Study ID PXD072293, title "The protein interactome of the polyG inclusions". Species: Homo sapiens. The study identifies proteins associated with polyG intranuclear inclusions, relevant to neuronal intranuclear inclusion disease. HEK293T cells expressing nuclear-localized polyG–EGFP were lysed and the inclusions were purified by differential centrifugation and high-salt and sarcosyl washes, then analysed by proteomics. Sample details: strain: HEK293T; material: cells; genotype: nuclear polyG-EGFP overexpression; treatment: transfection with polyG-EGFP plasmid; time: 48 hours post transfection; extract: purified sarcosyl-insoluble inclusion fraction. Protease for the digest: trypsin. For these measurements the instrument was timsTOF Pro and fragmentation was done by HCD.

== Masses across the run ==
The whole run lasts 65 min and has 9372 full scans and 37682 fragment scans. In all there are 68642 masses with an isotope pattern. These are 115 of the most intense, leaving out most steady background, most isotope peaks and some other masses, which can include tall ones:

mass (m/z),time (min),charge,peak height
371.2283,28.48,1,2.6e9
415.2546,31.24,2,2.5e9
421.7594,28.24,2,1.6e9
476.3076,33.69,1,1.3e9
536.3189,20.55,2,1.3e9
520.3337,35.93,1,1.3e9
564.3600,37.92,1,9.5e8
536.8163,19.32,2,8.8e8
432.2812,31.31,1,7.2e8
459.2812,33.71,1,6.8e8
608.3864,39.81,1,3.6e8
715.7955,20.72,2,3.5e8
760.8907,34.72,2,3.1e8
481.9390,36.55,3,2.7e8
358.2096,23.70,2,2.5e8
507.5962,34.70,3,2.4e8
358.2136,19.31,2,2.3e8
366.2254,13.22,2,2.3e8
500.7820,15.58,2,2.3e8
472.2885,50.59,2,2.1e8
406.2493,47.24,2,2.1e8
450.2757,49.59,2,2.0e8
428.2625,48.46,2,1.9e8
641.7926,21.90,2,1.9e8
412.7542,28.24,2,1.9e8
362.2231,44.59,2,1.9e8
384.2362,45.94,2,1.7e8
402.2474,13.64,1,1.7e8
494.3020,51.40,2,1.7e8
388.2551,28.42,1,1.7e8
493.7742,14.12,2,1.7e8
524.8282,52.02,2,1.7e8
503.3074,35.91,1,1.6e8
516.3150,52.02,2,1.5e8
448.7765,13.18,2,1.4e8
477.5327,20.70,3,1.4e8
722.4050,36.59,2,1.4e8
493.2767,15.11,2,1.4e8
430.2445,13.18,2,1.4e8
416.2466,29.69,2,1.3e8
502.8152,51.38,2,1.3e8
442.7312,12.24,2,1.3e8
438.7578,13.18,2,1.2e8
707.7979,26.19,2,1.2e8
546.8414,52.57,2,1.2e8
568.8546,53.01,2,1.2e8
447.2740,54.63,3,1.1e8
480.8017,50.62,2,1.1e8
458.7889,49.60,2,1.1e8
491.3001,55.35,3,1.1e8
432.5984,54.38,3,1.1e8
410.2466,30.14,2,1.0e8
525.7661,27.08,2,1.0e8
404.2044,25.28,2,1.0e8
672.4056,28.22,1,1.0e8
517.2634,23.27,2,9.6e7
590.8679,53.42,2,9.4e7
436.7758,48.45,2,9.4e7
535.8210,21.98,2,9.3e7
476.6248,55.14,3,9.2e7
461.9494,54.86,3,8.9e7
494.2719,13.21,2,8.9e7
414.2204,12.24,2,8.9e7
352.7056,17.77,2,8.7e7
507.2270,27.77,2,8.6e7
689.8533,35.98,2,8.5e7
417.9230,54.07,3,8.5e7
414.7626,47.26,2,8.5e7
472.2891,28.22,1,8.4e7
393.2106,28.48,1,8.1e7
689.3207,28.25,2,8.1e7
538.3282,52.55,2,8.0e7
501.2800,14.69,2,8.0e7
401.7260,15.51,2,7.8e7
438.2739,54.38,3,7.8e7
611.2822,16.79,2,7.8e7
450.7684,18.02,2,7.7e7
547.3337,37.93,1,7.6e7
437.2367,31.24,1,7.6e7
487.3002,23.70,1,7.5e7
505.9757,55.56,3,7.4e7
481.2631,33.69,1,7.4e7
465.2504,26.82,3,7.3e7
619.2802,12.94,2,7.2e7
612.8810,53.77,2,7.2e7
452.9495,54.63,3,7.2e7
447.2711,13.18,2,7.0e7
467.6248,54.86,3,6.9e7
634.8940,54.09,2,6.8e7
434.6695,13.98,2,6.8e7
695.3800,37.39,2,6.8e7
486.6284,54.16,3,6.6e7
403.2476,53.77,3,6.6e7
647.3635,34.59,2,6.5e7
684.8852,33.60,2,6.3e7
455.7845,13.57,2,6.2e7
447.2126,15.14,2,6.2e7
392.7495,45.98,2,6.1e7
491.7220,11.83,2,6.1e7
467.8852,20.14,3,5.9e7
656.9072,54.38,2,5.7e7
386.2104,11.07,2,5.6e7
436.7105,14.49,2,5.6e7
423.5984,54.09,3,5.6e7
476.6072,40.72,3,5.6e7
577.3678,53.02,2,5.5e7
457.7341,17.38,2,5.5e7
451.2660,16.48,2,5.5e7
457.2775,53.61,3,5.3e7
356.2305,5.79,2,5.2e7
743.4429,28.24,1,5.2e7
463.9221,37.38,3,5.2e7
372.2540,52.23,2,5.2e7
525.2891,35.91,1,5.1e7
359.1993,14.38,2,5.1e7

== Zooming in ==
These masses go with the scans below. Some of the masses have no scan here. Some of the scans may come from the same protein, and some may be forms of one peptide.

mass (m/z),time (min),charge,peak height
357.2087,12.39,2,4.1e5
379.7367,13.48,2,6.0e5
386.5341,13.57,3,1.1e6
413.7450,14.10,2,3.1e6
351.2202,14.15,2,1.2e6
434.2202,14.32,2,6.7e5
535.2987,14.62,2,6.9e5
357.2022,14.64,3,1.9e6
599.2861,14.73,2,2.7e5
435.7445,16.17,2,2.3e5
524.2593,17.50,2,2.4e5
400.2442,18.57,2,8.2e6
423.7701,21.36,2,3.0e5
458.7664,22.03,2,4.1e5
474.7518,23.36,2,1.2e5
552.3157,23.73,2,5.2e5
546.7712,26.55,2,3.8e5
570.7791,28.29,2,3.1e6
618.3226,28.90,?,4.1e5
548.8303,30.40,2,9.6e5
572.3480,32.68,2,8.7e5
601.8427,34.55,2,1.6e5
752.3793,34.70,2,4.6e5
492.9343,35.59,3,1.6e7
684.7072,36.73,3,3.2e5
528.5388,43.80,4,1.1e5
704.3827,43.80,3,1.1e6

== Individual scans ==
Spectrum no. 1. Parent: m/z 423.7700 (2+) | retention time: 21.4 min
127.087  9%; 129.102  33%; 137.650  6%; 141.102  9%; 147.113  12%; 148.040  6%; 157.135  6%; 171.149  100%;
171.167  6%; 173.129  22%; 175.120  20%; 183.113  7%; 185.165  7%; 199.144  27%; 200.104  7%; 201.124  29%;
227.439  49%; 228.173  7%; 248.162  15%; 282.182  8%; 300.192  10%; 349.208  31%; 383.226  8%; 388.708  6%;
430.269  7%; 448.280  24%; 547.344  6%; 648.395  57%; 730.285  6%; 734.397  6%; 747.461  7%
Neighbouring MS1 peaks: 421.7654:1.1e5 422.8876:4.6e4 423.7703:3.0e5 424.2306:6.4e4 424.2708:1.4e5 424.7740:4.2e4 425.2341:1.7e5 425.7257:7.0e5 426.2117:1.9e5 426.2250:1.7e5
Assignments: 129.102 y1-18; 147.113 y1; 171.149 a2; 173.129 VT-28 internal; 183.113 VT-18 internal; 199.144 b2; 201.124 VT internal; 248.162 y2; 282.182 b3-18; 300.192 b3; 349.208 y3; 430.269 y4-18; 448.280 y4; 547.344 y5; 648.395 y6; 747.461 y7
Likeliest peptide: VVTVVTTK
Confidence: confident
Other possibilities: none

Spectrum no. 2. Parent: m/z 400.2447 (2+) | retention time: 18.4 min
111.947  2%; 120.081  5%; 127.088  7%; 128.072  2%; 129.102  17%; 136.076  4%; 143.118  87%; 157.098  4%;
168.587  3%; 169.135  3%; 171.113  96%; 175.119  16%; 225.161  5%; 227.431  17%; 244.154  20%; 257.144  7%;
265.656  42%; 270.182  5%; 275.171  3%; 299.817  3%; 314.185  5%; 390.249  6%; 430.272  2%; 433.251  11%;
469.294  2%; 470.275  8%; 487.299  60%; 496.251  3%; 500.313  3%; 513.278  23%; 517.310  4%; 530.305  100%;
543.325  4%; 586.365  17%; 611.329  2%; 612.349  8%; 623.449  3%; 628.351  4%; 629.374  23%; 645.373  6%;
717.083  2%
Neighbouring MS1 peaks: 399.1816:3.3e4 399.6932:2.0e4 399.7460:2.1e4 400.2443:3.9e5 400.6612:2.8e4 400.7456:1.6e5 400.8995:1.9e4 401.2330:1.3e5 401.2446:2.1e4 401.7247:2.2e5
Assignments: 143.118 a2; 171.113 b2; 175.119 y1; 257.144 y4-17^2; 265.656 y4^2; 270.182 b3; 433.251 y3; 513.278 y4-17; 530.305 y4; 612.349 y5-17; 629.374 y5
Likeliest peptide: AVVPSK(+43.01)R
Confidence: probable
Other possibilities: none

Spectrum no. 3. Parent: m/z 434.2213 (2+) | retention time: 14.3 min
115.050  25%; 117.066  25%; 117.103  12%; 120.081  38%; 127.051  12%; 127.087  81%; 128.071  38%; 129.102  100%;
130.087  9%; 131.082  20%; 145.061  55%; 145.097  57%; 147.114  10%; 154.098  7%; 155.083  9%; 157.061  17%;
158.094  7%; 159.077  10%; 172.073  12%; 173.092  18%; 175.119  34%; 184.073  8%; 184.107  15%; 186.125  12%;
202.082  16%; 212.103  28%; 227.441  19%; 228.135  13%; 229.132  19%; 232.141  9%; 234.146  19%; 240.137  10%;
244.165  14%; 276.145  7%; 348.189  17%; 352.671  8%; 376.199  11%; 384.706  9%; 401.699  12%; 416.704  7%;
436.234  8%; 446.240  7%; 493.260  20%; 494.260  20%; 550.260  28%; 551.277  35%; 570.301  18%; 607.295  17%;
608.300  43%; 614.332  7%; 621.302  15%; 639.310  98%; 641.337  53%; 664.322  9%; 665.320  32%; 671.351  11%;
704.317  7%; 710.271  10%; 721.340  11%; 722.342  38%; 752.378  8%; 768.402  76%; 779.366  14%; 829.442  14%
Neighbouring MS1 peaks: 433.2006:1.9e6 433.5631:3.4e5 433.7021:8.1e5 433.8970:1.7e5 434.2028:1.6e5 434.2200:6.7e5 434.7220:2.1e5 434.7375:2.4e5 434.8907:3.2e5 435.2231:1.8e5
Assignments: 120.081 imm F; 129.102 y1-18; 130.087 y1-17; 147.114 y1; 212.103 b2-17; 229.132 b2; 234.146 y2; 348.189 y3; 621.302 y6-18; 639.310 y6; 721.340 b7
Likeliest peptide: GK(+43.01)SGFNSK
Confidence: probable
Other possibilities: none

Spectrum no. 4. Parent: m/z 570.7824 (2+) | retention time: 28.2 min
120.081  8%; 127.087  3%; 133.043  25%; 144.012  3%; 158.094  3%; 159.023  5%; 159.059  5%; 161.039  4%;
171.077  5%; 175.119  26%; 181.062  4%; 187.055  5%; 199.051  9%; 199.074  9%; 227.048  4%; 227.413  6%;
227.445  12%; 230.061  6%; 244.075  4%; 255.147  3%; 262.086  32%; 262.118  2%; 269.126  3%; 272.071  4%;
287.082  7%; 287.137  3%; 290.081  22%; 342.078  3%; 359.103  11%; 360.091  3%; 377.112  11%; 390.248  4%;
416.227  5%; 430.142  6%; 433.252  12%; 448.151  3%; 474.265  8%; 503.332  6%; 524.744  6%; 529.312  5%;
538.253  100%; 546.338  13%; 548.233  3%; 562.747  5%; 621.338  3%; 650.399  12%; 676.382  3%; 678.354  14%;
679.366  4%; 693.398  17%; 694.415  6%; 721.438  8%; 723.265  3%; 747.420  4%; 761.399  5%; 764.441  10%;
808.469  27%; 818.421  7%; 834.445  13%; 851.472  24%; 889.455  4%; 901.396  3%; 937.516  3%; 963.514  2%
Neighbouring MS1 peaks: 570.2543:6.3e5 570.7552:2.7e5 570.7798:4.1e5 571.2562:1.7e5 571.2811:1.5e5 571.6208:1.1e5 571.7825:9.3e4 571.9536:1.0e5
Assignments: 120.081 imm F; 133.043 a1; 158.094 y1-17; 175.119 y1; 262.086 a2; 272.071 b2-18; 290.081 b2; 359.103 b3-18; 377.112 b3; 416.227 y3-17; 430.142 b4-18; 433.252 y3; 448.151 b4; 529.312 y4-17; 546.338 y4; 676.382 y5-17; 693.398 y5; 747.420 y6-17; 764.441 y6; 834.445 y7-17; 851.472 y7
Likeliest peptide: C(+57.02)ESAFLSK(+43.01)R
Confidence: probable
Other possibilities: none

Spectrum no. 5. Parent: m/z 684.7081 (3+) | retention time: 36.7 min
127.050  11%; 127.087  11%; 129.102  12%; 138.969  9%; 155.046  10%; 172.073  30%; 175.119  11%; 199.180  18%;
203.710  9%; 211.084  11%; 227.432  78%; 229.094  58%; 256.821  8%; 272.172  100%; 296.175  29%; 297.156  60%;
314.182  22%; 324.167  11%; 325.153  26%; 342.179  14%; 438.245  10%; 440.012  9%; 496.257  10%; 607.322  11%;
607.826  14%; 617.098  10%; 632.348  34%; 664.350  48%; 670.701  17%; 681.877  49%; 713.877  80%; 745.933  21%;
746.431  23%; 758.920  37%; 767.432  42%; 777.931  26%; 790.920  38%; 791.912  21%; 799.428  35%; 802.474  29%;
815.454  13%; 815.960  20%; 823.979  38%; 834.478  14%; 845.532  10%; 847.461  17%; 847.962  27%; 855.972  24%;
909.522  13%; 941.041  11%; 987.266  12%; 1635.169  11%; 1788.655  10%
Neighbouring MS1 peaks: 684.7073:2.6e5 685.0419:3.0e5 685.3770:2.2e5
Assignments: 155.046 b2-17; 172.073 b2; 175.119 y1; 211.084 b3-18; 229.094 b3; 272.172 y2; 314.182 a4; 324.167 b4-18; 325.153 b4-17; 342.179 b4; 607.322 y10^2; 607.826 y10^2+i; 632.348 y11-64^2; 664.350 y11^2; 681.877 y12-64^2; 713.877 y12^2; 767.432 y13-64^2; 790.920 y13-17^2; 799.428 y13^2; 847.461 y14-17^2; 847.962 y14-17^2+i; 855.972 y14^2
Likeliest peptide: GNGLIK(+43.01)VNGRPLEM(+15.99)IEPR
Confidence: probable
Other possibilities: none

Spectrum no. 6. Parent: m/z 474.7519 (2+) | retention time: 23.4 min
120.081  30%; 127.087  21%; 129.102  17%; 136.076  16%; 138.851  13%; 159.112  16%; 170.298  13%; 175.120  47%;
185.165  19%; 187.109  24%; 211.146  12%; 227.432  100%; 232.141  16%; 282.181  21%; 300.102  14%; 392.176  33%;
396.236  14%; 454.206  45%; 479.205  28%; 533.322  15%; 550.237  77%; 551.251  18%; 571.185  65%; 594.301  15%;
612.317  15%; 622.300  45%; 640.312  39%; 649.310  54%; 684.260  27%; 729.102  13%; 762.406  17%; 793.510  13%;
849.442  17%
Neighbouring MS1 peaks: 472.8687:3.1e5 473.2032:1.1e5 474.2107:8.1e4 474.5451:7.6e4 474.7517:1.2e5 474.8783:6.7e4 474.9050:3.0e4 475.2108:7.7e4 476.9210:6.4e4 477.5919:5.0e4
Assignments: 159.112 a2; 175.120 y1; 187.109 b2; 232.141 y2; 282.181 b3-18; 392.176 y3; 479.205 y4; 550.237 y5; 649.310 y6; 762.406 y7; 849.442 y8
Likeliest peptide: VSLVASC(+57.02)GR
Confidence: confident
Other possibilities: none

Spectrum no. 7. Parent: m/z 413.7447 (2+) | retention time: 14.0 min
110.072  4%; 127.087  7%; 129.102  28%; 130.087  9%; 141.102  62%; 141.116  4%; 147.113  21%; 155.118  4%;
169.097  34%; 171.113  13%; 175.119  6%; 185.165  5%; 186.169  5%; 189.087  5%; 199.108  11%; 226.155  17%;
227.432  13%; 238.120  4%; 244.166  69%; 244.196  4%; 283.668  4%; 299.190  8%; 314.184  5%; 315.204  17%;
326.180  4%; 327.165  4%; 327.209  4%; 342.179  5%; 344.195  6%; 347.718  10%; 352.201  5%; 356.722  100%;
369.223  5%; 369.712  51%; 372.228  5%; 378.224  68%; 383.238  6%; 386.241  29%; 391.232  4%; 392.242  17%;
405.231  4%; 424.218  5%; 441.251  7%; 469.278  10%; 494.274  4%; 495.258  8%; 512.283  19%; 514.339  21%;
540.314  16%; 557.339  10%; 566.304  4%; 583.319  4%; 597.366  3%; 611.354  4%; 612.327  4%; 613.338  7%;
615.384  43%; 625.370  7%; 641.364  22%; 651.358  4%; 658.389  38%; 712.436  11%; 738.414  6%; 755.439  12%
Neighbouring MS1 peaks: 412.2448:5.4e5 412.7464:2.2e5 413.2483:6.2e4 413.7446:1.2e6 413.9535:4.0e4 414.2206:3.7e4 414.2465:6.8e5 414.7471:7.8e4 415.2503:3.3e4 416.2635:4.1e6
Assignments: 129.102 y1-18; 130.087 y1-17; 141.102 a2; 147.113 y1; 169.097 b2; 171.113 PT-28 internal; 199.108 PT internal; 226.155 y2-18; 244.166 y2; 314.184 K(+43.01)AA internal; 315.204 y3; 326.180 TK(+43.01)A-18 internal; 344.195 TK(+43.01)A internal; 369.223 y7-18^2; 369.712 y7-17^2; 378.224 y7^2; 386.241 y4; 405.231 precursor-17^2; 424.218 b4-17; 441.251 b4; 494.274 b5-18; 495.258 b5-17; 512.283 b5; 540.314 y5-17; 557.339 y5; 583.319 b6; 641.364 y6-17; 658.389 y6; 738.414 y7-17; 755.439 y7
Likeliest peptide: APTK(+43.01)AAPK
Confidence: probable
Other possibilities: none

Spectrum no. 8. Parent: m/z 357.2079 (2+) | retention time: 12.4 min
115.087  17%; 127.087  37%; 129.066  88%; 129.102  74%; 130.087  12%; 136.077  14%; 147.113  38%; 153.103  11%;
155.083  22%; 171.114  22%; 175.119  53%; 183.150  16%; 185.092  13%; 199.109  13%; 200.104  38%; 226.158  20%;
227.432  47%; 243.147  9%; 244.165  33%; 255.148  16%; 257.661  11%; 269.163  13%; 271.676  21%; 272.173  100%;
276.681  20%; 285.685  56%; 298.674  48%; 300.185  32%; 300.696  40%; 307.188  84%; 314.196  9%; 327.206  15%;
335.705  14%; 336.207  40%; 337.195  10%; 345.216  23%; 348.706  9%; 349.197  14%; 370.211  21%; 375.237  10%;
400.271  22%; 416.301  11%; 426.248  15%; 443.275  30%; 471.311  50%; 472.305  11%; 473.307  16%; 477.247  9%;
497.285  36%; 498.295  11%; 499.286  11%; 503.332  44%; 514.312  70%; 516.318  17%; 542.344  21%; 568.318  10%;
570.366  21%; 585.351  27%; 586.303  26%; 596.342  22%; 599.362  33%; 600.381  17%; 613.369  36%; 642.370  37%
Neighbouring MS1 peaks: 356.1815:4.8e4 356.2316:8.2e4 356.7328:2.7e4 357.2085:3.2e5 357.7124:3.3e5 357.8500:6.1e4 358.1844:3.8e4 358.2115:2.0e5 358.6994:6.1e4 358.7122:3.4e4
Assignments: 129.066 b2; 175.119 y1; 200.104 b3; 255.148 y2-17; 257.661 y4^2; 272.173 y2; 426.248 y3-17; 443.275 y3; 497.285 y4-17; 514.312 y4; 568.318 y5-17; 585.351 y5; 642.370 y6
Likeliest peptide: AGAAK(+43.01)PR
Confidence: probable
Other possibilities: none

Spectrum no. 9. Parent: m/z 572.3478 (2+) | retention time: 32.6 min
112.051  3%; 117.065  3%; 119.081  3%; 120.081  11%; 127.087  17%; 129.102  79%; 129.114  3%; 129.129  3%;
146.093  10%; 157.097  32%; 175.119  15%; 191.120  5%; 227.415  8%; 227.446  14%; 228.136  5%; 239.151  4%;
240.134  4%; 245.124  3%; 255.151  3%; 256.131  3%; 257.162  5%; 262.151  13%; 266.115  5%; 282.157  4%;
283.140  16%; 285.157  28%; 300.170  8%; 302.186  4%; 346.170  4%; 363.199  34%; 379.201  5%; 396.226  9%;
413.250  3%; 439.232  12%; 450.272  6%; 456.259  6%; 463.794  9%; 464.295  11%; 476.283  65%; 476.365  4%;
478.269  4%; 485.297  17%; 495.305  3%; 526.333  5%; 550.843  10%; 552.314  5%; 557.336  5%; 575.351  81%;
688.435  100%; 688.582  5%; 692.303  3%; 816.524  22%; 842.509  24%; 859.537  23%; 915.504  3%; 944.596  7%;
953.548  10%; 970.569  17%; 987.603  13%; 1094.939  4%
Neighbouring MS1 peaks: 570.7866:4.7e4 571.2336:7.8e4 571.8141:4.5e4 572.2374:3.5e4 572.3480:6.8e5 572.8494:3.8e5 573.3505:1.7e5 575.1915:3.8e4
Assignments: 129.102 a2; 129.114 imm R; 157.097 b2; 175.119 y1; 228.136 VQ internal; 245.124 y2-17; 257.162 a3; 262.151 y2; 285.157 b3; 346.170 y3-17; 363.199 y3; 413.250 QK(+43.01)L internal; 439.232 b4-17; 456.259 b4; 476.283 y4; 552.314 b5-17; 557.336 y5-18; 575.351 y5; 688.435 y6; 842.509 y7-17; 859.537 y7; 970.569 y8-17; 987.603 y8
Likeliest peptide: GVQK(+43.01)LVLTSR
Confidence: probable
Other possibilities: none

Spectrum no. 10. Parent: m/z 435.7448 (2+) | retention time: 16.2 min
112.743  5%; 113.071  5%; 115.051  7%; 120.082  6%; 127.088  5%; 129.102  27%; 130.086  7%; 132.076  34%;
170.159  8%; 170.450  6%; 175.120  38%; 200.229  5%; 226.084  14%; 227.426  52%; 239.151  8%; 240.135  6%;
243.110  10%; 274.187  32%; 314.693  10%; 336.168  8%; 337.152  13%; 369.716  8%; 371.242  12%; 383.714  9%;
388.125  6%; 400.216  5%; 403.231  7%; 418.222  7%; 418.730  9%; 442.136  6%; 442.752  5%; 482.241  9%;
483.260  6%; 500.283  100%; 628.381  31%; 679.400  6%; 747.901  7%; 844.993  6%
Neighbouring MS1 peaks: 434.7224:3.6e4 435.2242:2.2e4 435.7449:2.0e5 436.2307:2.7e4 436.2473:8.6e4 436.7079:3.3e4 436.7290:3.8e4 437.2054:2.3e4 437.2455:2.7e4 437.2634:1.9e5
Assignments: 175.120 y1; 226.084 b2-17; 243.110 b2; 274.187 y2; 314.693 y5^2; 369.716 y6-18^2; 403.231 y3; 483.260 y4-17; 500.283 y4; 628.381 y5
Likeliest peptide: NQKPEVR
Confidence: confident
Other possibilities: none

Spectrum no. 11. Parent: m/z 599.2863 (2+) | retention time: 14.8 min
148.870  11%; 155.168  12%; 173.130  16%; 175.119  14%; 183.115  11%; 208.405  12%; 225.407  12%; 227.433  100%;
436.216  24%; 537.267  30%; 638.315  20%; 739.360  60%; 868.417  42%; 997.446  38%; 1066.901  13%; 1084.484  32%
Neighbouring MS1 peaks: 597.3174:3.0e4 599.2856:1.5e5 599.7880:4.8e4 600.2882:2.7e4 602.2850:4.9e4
Assignments: 173.130 a2; 175.119 y1; 183.115 b2-18; 436.216 y4; 537.267 y5; 638.315 y6; 739.360 y7; 868.417 y8; 997.446 y9; 1084.484 y10
Likeliest peptide: LSEETTTSSSR
Confidence: confident
Other possibilities: none

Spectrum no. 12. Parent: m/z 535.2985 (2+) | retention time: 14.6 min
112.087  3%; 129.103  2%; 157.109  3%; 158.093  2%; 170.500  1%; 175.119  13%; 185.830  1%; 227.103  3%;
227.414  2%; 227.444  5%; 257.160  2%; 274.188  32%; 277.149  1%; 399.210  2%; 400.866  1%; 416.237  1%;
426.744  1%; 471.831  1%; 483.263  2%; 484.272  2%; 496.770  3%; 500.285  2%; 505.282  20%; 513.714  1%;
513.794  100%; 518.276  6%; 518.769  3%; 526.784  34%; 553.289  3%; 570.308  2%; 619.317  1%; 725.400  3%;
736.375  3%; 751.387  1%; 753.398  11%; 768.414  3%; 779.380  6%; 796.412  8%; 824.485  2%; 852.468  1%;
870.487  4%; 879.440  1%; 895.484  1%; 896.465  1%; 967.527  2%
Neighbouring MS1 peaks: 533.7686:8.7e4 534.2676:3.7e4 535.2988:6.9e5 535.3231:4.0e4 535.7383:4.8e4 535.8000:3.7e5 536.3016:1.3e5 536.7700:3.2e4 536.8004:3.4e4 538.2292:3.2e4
Relative to scan 10, the neutral mass is about 199.11 Da heavier. Recurring here: that scan's y1, y2 and y4.
Assignments: 112.087 imm R-17; 157.109 y1-18; 158.093 y1-17; 175.119 y1; 257.160 y2-17; 274.188 y2; 277.149 b4-17^2; 399.210 b3; 483.263 y4-17; 500.285 y4; 526.784 precursor-17^2; 553.289 b4-17; 570.308 b4; 768.414 a6; 779.380 b6-17; 796.412 b6; 895.484 b7; 896.465 y7-17
Likeliest peptide: RNQK(+43.01)PEVR
Confidence: probable
Other possibilities: none

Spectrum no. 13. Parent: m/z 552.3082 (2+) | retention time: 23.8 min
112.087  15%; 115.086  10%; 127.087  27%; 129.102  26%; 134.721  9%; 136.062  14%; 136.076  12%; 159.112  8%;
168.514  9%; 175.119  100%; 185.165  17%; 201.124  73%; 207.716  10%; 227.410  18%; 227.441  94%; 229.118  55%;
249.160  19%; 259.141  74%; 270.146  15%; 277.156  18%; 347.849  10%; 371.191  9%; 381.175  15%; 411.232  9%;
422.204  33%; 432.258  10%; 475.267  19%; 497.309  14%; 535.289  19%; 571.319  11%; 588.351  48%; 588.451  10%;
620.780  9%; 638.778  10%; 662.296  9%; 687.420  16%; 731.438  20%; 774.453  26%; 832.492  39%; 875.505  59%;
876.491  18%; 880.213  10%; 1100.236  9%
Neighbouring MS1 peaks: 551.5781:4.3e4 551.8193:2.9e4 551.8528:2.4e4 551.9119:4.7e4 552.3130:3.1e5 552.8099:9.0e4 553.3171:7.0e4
Assignments: 112.087 imm R-17; 175.119 y1; 201.124 a2; 229.118 b2; 475.267 y3; 571.319 y4-17; 588.351 y4; 687.420 y5; 774.453 y6; 875.505 y7
Likeliest peptide: VETSVIK(+43.01)ER
Confidence: probable
Other possibilities: none

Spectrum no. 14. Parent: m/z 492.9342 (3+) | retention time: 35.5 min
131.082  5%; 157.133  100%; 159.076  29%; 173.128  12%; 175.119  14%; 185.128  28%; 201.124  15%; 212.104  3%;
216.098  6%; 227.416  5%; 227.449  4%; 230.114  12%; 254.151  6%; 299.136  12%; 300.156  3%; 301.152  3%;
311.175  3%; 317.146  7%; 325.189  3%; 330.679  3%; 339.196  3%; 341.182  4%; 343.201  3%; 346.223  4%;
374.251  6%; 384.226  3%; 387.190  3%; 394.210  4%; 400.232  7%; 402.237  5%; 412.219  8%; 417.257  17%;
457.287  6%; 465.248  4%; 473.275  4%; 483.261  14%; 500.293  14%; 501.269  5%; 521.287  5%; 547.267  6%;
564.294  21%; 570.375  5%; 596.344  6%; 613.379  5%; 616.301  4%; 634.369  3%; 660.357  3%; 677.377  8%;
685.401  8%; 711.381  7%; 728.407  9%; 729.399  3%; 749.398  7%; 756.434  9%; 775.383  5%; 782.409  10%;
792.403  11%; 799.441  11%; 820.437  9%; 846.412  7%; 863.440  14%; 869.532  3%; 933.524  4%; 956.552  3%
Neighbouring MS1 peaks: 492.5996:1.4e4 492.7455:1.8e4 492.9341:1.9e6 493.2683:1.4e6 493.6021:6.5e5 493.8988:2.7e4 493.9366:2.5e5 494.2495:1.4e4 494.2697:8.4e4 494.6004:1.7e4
Assignments: 131.082 TG-28 internal; 157.133 a2; 159.076 TG internal; 173.128 SL-28 internal; 175.119 y1; 185.128 b2; 201.124 SL internal; 212.104 TGA-18 internal; 216.098 GAS internal; 230.114 TGA internal; 300.156 LAD internal; 317.146 TGAS internal; 325.189 b4-18; 330.679 y5-17^2; 339.196 y5^2; 343.201 b4; 346.223 y2; 387.190 SLAD internal; 400.232 y3-17; 417.257 y3; 473.275 a6; 483.261 b6-18; 500.293 y4-64; 501.269 b6; 547.267 y4-17; 564.294 y4; 596.344 b7-18; 613.379 y5-64; 660.357 y5-17; 677.377 y5; 685.401 b8; 728.407 y6-64; 775.383 y6-17; 782.409 b9-18; 792.403 y6; 799.441 y7-64; 846.412 y7-17; 863.440 y7
Likeliest peptide: AITGASLADIM(+15.99)AK(+43.01)R
Confidence: probable
Other possibilities: none

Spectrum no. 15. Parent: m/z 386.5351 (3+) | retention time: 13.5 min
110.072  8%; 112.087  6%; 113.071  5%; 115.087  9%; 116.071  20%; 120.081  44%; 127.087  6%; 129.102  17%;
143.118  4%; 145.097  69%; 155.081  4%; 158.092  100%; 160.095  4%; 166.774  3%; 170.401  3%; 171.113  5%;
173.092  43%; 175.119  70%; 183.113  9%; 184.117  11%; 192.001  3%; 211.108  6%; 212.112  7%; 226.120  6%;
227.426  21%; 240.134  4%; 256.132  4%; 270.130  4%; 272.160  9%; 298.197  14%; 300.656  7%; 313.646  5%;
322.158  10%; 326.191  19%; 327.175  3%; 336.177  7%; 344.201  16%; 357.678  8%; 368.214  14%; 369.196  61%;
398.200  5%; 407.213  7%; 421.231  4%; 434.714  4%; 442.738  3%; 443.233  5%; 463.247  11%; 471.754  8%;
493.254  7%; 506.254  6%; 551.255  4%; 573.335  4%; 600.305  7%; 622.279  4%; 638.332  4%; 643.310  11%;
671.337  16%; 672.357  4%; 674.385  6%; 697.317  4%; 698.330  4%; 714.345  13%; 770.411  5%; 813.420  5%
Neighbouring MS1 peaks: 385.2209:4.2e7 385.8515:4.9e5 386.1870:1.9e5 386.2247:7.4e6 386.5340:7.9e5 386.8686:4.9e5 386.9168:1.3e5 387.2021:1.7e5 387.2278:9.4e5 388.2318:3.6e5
Assignments: 110.072 imm H; 112.087 imm R-17; 143.118 AV-28 internal; 145.097 a2; 155.081 b2-18; 158.092 y1-17; 171.113 AV internal; 173.092 b2; 175.119 y1; 256.132 b3-18; 272.160 TAV internal; 313.646 y4-17^2; 322.158 y4^2; 357.678 y5^2; 407.213 y6^2; 442.738 y7^2; 493.254 y8^2; 506.254 y3; 643.310 y4; 697.317 y5-17; 714.345 y5; 813.420 y6
Likeliest peptide: TATAVAHC(+57.02)K(+43.01)R
Confidence: probable
Other possibilities: none

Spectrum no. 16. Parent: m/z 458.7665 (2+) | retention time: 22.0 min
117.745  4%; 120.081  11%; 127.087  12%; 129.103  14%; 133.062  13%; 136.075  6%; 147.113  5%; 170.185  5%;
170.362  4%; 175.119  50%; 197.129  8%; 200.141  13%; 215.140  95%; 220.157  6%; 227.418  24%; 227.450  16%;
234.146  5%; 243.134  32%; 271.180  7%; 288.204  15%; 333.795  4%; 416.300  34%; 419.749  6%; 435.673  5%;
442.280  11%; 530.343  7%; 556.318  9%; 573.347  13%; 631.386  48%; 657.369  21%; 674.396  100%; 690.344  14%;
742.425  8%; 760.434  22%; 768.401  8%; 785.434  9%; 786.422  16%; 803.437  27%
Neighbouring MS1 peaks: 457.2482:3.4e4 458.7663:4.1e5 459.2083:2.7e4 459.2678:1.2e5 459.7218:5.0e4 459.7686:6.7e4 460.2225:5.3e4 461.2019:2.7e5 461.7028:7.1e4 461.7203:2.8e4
Assignments: 175.119 y1; 215.140 a2; 243.134 b2; 271.180 y2-17; 288.204 y2; 442.280 y3-17; 556.318 y4-17; 573.347 y4; 657.369 y5-17; 674.396 y5; 785.434 y6-18; 803.437 y6
Likeliest peptide: LETNK(+43.01)LR
Confidence: likely
Other possibilities: none

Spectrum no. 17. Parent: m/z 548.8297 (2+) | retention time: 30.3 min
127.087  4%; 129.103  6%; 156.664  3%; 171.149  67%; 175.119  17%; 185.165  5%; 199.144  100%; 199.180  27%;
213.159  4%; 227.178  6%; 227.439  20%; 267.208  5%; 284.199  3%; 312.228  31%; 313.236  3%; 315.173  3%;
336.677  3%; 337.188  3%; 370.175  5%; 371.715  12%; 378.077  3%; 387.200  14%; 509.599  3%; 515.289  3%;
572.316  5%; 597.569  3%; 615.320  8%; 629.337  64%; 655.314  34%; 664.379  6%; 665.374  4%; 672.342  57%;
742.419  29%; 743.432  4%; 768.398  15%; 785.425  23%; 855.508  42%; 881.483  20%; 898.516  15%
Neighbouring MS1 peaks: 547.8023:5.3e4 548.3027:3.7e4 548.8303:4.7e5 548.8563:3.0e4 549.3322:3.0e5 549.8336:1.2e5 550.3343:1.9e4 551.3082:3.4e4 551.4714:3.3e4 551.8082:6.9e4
Assignments: 171.149 a2; 175.119 y1; 185.165 VL-28 internal; 199.144 b2; 213.159 VL internal; 284.199 LIG internal; 312.228 b3; 336.677 y6^2; 370.175 y3-17; 387.200 y3; 615.320 y5; 655.314 y6-17; 672.342 y6; 768.398 y7-17; 785.425 y7; 881.483 y8-17; 898.516 y8
Likeliest peptide: VVLIGGK(+43.01)PDR
Confidence: likely
Other possibilities: none

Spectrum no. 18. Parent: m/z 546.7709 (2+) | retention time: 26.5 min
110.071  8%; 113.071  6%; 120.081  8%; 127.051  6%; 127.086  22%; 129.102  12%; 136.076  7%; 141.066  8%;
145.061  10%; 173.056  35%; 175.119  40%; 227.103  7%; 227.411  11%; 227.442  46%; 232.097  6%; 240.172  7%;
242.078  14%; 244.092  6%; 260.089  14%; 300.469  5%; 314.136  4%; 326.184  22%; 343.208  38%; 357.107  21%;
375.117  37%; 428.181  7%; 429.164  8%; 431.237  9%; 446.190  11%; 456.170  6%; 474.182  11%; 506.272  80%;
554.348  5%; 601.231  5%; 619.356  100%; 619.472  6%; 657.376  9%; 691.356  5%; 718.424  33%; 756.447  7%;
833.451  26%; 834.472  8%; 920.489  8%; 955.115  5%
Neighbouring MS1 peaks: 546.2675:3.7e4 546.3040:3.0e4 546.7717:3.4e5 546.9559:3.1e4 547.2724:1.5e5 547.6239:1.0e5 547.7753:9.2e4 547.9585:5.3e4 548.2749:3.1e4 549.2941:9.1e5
Assignments: 136.076 imm Y; 145.061 a2; 173.056 b2; 175.119 y1; 242.078 b3-18; 260.089 b3; 326.184 y3-17; 343.208 y3; 357.107 b4-18; 375.117 b4; 446.190 a5; 456.170 b5-18; 474.182 b5; 506.272 y4; 619.356 y5; 718.424 y6; 833.451 y7; 920.489 y8
Likeliest peptide: DGSDVIYPAR
Confidence: confident
Other possibilities: none

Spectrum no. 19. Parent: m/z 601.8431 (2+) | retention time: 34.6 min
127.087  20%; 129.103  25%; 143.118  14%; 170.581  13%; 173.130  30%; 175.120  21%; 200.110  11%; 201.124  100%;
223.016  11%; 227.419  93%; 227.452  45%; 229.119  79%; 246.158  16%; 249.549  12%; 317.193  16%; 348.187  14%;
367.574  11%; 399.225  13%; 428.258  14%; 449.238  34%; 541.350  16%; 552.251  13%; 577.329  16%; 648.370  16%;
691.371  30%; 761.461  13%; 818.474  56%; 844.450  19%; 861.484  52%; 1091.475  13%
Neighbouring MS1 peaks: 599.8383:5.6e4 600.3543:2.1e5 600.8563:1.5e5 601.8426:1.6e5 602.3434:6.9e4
Assignments: 129.103 y1-18; 201.124 a2; 229.119 b2; 348.187 y4; 399.225 b4; 428.258 b8^2; 449.238 y5; 691.371 y7; 844.450 y9-17; 861.484 y9
Likeliest peptide: DLIGIAK(+43.01)TGSGK
Confidence: possible
Other possibilities: none

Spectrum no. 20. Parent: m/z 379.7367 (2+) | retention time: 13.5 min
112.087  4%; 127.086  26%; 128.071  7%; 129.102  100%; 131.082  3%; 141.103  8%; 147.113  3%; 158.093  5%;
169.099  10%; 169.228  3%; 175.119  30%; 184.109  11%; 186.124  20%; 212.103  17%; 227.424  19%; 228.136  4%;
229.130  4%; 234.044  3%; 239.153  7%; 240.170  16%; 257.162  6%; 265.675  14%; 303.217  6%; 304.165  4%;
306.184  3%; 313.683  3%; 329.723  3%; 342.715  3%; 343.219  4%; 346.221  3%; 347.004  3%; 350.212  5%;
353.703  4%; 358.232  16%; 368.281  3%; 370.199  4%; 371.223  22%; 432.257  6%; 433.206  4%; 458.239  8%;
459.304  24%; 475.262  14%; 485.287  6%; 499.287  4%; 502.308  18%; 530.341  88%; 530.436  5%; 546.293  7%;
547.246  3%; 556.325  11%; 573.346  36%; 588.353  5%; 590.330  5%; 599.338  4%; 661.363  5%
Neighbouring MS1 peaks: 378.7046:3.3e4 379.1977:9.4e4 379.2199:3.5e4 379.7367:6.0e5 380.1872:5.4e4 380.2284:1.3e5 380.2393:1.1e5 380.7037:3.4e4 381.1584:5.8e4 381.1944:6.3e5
Assignments: none made
Likeliest peptide: no peptide assigned

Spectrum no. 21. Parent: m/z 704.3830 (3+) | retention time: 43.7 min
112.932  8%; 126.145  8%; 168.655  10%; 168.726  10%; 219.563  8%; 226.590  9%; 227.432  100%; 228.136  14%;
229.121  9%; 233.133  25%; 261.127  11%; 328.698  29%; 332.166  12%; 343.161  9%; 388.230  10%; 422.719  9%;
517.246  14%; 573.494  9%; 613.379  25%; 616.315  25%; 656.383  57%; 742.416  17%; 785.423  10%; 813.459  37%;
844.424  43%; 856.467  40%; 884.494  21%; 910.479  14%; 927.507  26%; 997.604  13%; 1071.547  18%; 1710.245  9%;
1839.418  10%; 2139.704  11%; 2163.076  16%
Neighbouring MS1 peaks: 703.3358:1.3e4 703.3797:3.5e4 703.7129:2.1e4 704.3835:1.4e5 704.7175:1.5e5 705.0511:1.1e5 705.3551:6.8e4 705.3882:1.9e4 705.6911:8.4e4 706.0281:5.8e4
Assignments: 228.136 QV internal; 229.121 LD internal; 233.133 a2; 261.127 b2; 328.698 y5^2; 332.166 b3; 343.161 DIN internal; 388.230 y3; 517.246 b5; 616.315 b6; 656.383 y5; 785.423 y6; 844.424 b8; 856.467 y7; 910.479 y8-17; 927.507 y8; 1071.547 b10
Likeliest peptide: M(+15.99)IAGQVLDINLAAEPK(+43.01)VNR
Confidence: probable
Other possibilities: none

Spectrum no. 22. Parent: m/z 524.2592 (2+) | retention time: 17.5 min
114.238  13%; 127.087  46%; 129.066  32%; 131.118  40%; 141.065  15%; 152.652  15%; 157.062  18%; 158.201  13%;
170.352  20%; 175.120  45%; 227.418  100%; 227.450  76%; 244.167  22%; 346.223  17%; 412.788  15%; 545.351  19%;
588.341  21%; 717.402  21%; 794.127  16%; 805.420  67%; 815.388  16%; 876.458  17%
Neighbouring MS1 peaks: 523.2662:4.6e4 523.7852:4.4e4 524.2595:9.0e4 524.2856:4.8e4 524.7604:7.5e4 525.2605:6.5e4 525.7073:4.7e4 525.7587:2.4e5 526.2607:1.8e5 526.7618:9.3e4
Assignments: 129.066 b2; 175.120 y1; 346.223 y2; 588.341 y4; 717.402 y5; 815.388 y6-17
Likeliest peptide: GASDEEIK(+43.01)R
Confidence: probable
Other possibilities: none

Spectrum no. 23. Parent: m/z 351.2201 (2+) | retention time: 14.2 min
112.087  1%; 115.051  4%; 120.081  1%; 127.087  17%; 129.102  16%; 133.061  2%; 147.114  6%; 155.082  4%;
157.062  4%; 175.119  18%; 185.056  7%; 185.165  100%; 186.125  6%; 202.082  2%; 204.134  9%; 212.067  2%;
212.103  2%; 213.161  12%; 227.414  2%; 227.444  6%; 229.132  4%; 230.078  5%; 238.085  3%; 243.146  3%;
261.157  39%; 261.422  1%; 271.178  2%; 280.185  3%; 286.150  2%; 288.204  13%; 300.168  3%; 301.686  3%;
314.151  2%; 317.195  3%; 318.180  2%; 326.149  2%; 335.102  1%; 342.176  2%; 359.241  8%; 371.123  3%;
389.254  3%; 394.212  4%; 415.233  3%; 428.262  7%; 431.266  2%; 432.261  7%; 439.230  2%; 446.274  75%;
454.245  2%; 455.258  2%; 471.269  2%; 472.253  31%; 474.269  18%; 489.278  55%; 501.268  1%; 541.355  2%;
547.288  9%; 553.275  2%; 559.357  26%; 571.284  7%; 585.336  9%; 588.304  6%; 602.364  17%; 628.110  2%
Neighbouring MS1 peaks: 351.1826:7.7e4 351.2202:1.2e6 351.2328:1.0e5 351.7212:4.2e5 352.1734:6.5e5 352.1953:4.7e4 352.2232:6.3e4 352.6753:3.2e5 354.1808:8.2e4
Assignments: 115.051 GG internal; 129.102 y1-18; 147.114 y1; 185.165 a2; 186.125 y2-18; 204.134 y2; 213.161 b2; 229.132 GK(+43.01) internal; 243.146 y3-18; 261.157 y3; 286.150 GK(+43.01)G internal; 301.686 y6^2; 415.233 y4-17; 432.261 y4; 472.253 y5-17; 489.278 y5; 585.336 y6-17; 602.364 y6
Likeliest peptide: VIGK(+43.01)GGK
Confidence: probable
Other possibilities: none

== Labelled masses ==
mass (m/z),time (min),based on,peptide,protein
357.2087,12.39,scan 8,AGAAK(+43.01)PR,H1-3
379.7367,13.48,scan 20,unassigned,-
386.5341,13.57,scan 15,TATAVAHC(+57.02)K(+43.01)R,RPS16
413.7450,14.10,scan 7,APTK(+43.01)AAPK,RPL24
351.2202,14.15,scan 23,VIGK(+43.01)GGK,HNRNPK (or a close relative)
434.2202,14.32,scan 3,GK(+43.01)SGFNSK,HNRNPC (or a close relative)
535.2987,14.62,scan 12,RNQK(+43.01)PEVR,RPL24
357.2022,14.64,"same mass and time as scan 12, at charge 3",RNQK(+43.01)PEVR,RPL24
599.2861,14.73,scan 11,LSEETTTSSSR,CWC22
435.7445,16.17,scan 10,NQKPEVR,RPL24
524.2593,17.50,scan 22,GASDEEIK(+43.01)R,DNAJB1
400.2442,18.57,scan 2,AVVPSK(+43.01)R,HNRNPC (or a close relative)
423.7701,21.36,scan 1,VVTVVTTK,DDX46
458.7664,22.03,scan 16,LETNK(+43.01)LR (uncertain),"CWC22, if the peptide is right"
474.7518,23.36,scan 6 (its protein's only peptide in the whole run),VSLVASC(+57.02)GR,KLHL18 (rests on one peptide)
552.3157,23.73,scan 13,VETSVIK(+43.01)ER,DACH1
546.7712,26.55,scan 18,DGSDVIYPAR,DNAJB1
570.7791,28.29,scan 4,C(+57.02)ESAFLSK(+43.01)R,RPL24
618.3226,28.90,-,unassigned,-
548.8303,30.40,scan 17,VVLIGGK(+43.01)PDR (uncertain),"HNRNPK, if the peptide is right"
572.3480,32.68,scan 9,GVQK(+43.01)LVLTSR,FASN
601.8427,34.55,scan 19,DLIGIAK(+43.01)TGSGK (uncertain),"DDX46, if the peptide is right"
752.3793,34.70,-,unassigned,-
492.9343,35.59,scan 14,AITGASLADIM(+15.99)AK(+43.01)R,RPL24
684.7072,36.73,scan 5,GNGLIK(+43.01)VNGRPLEM(+15.99)IEPR,RPS16
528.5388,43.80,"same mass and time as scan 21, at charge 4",M(+15.99)IAGQVLDINLAAEPK(+43.01)VNR,HNRNPC
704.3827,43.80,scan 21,M(+15.99)IAGQVLDINLAAEPK(+43.01)VNR,HNRNPC

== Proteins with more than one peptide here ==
- Scans 2, 3 and 21: 3 peptides of Heterogeneous nuclear ribonucleoproteins C1/C2 (HNRNPC, P07910). These scans cover residues 74-92, 152-158 and 169-176 of its 306 residues. 2 of the peptides could also come from a close relative.
- Scans 4, 7, 10, 12 and 14: 5 peptides of Large ribosomal subunit protein eL24 (RPL24, P83731). These scans cover residues 36-44, 81-101 and 132-139 of its 157 residues.
- Scans 5 and 15: 2 peptides of Small ribosomal subunit protein uS9 (RPS16, P62249). These scans cover residues 18-45 of its 146 residues.
- Scans 18 and 22: 2 peptides of DnaJ homolog subfamily B member 1 (DNAJB1, P25685). These scans cover residues 14-22 and 250-259 of its 340 residues.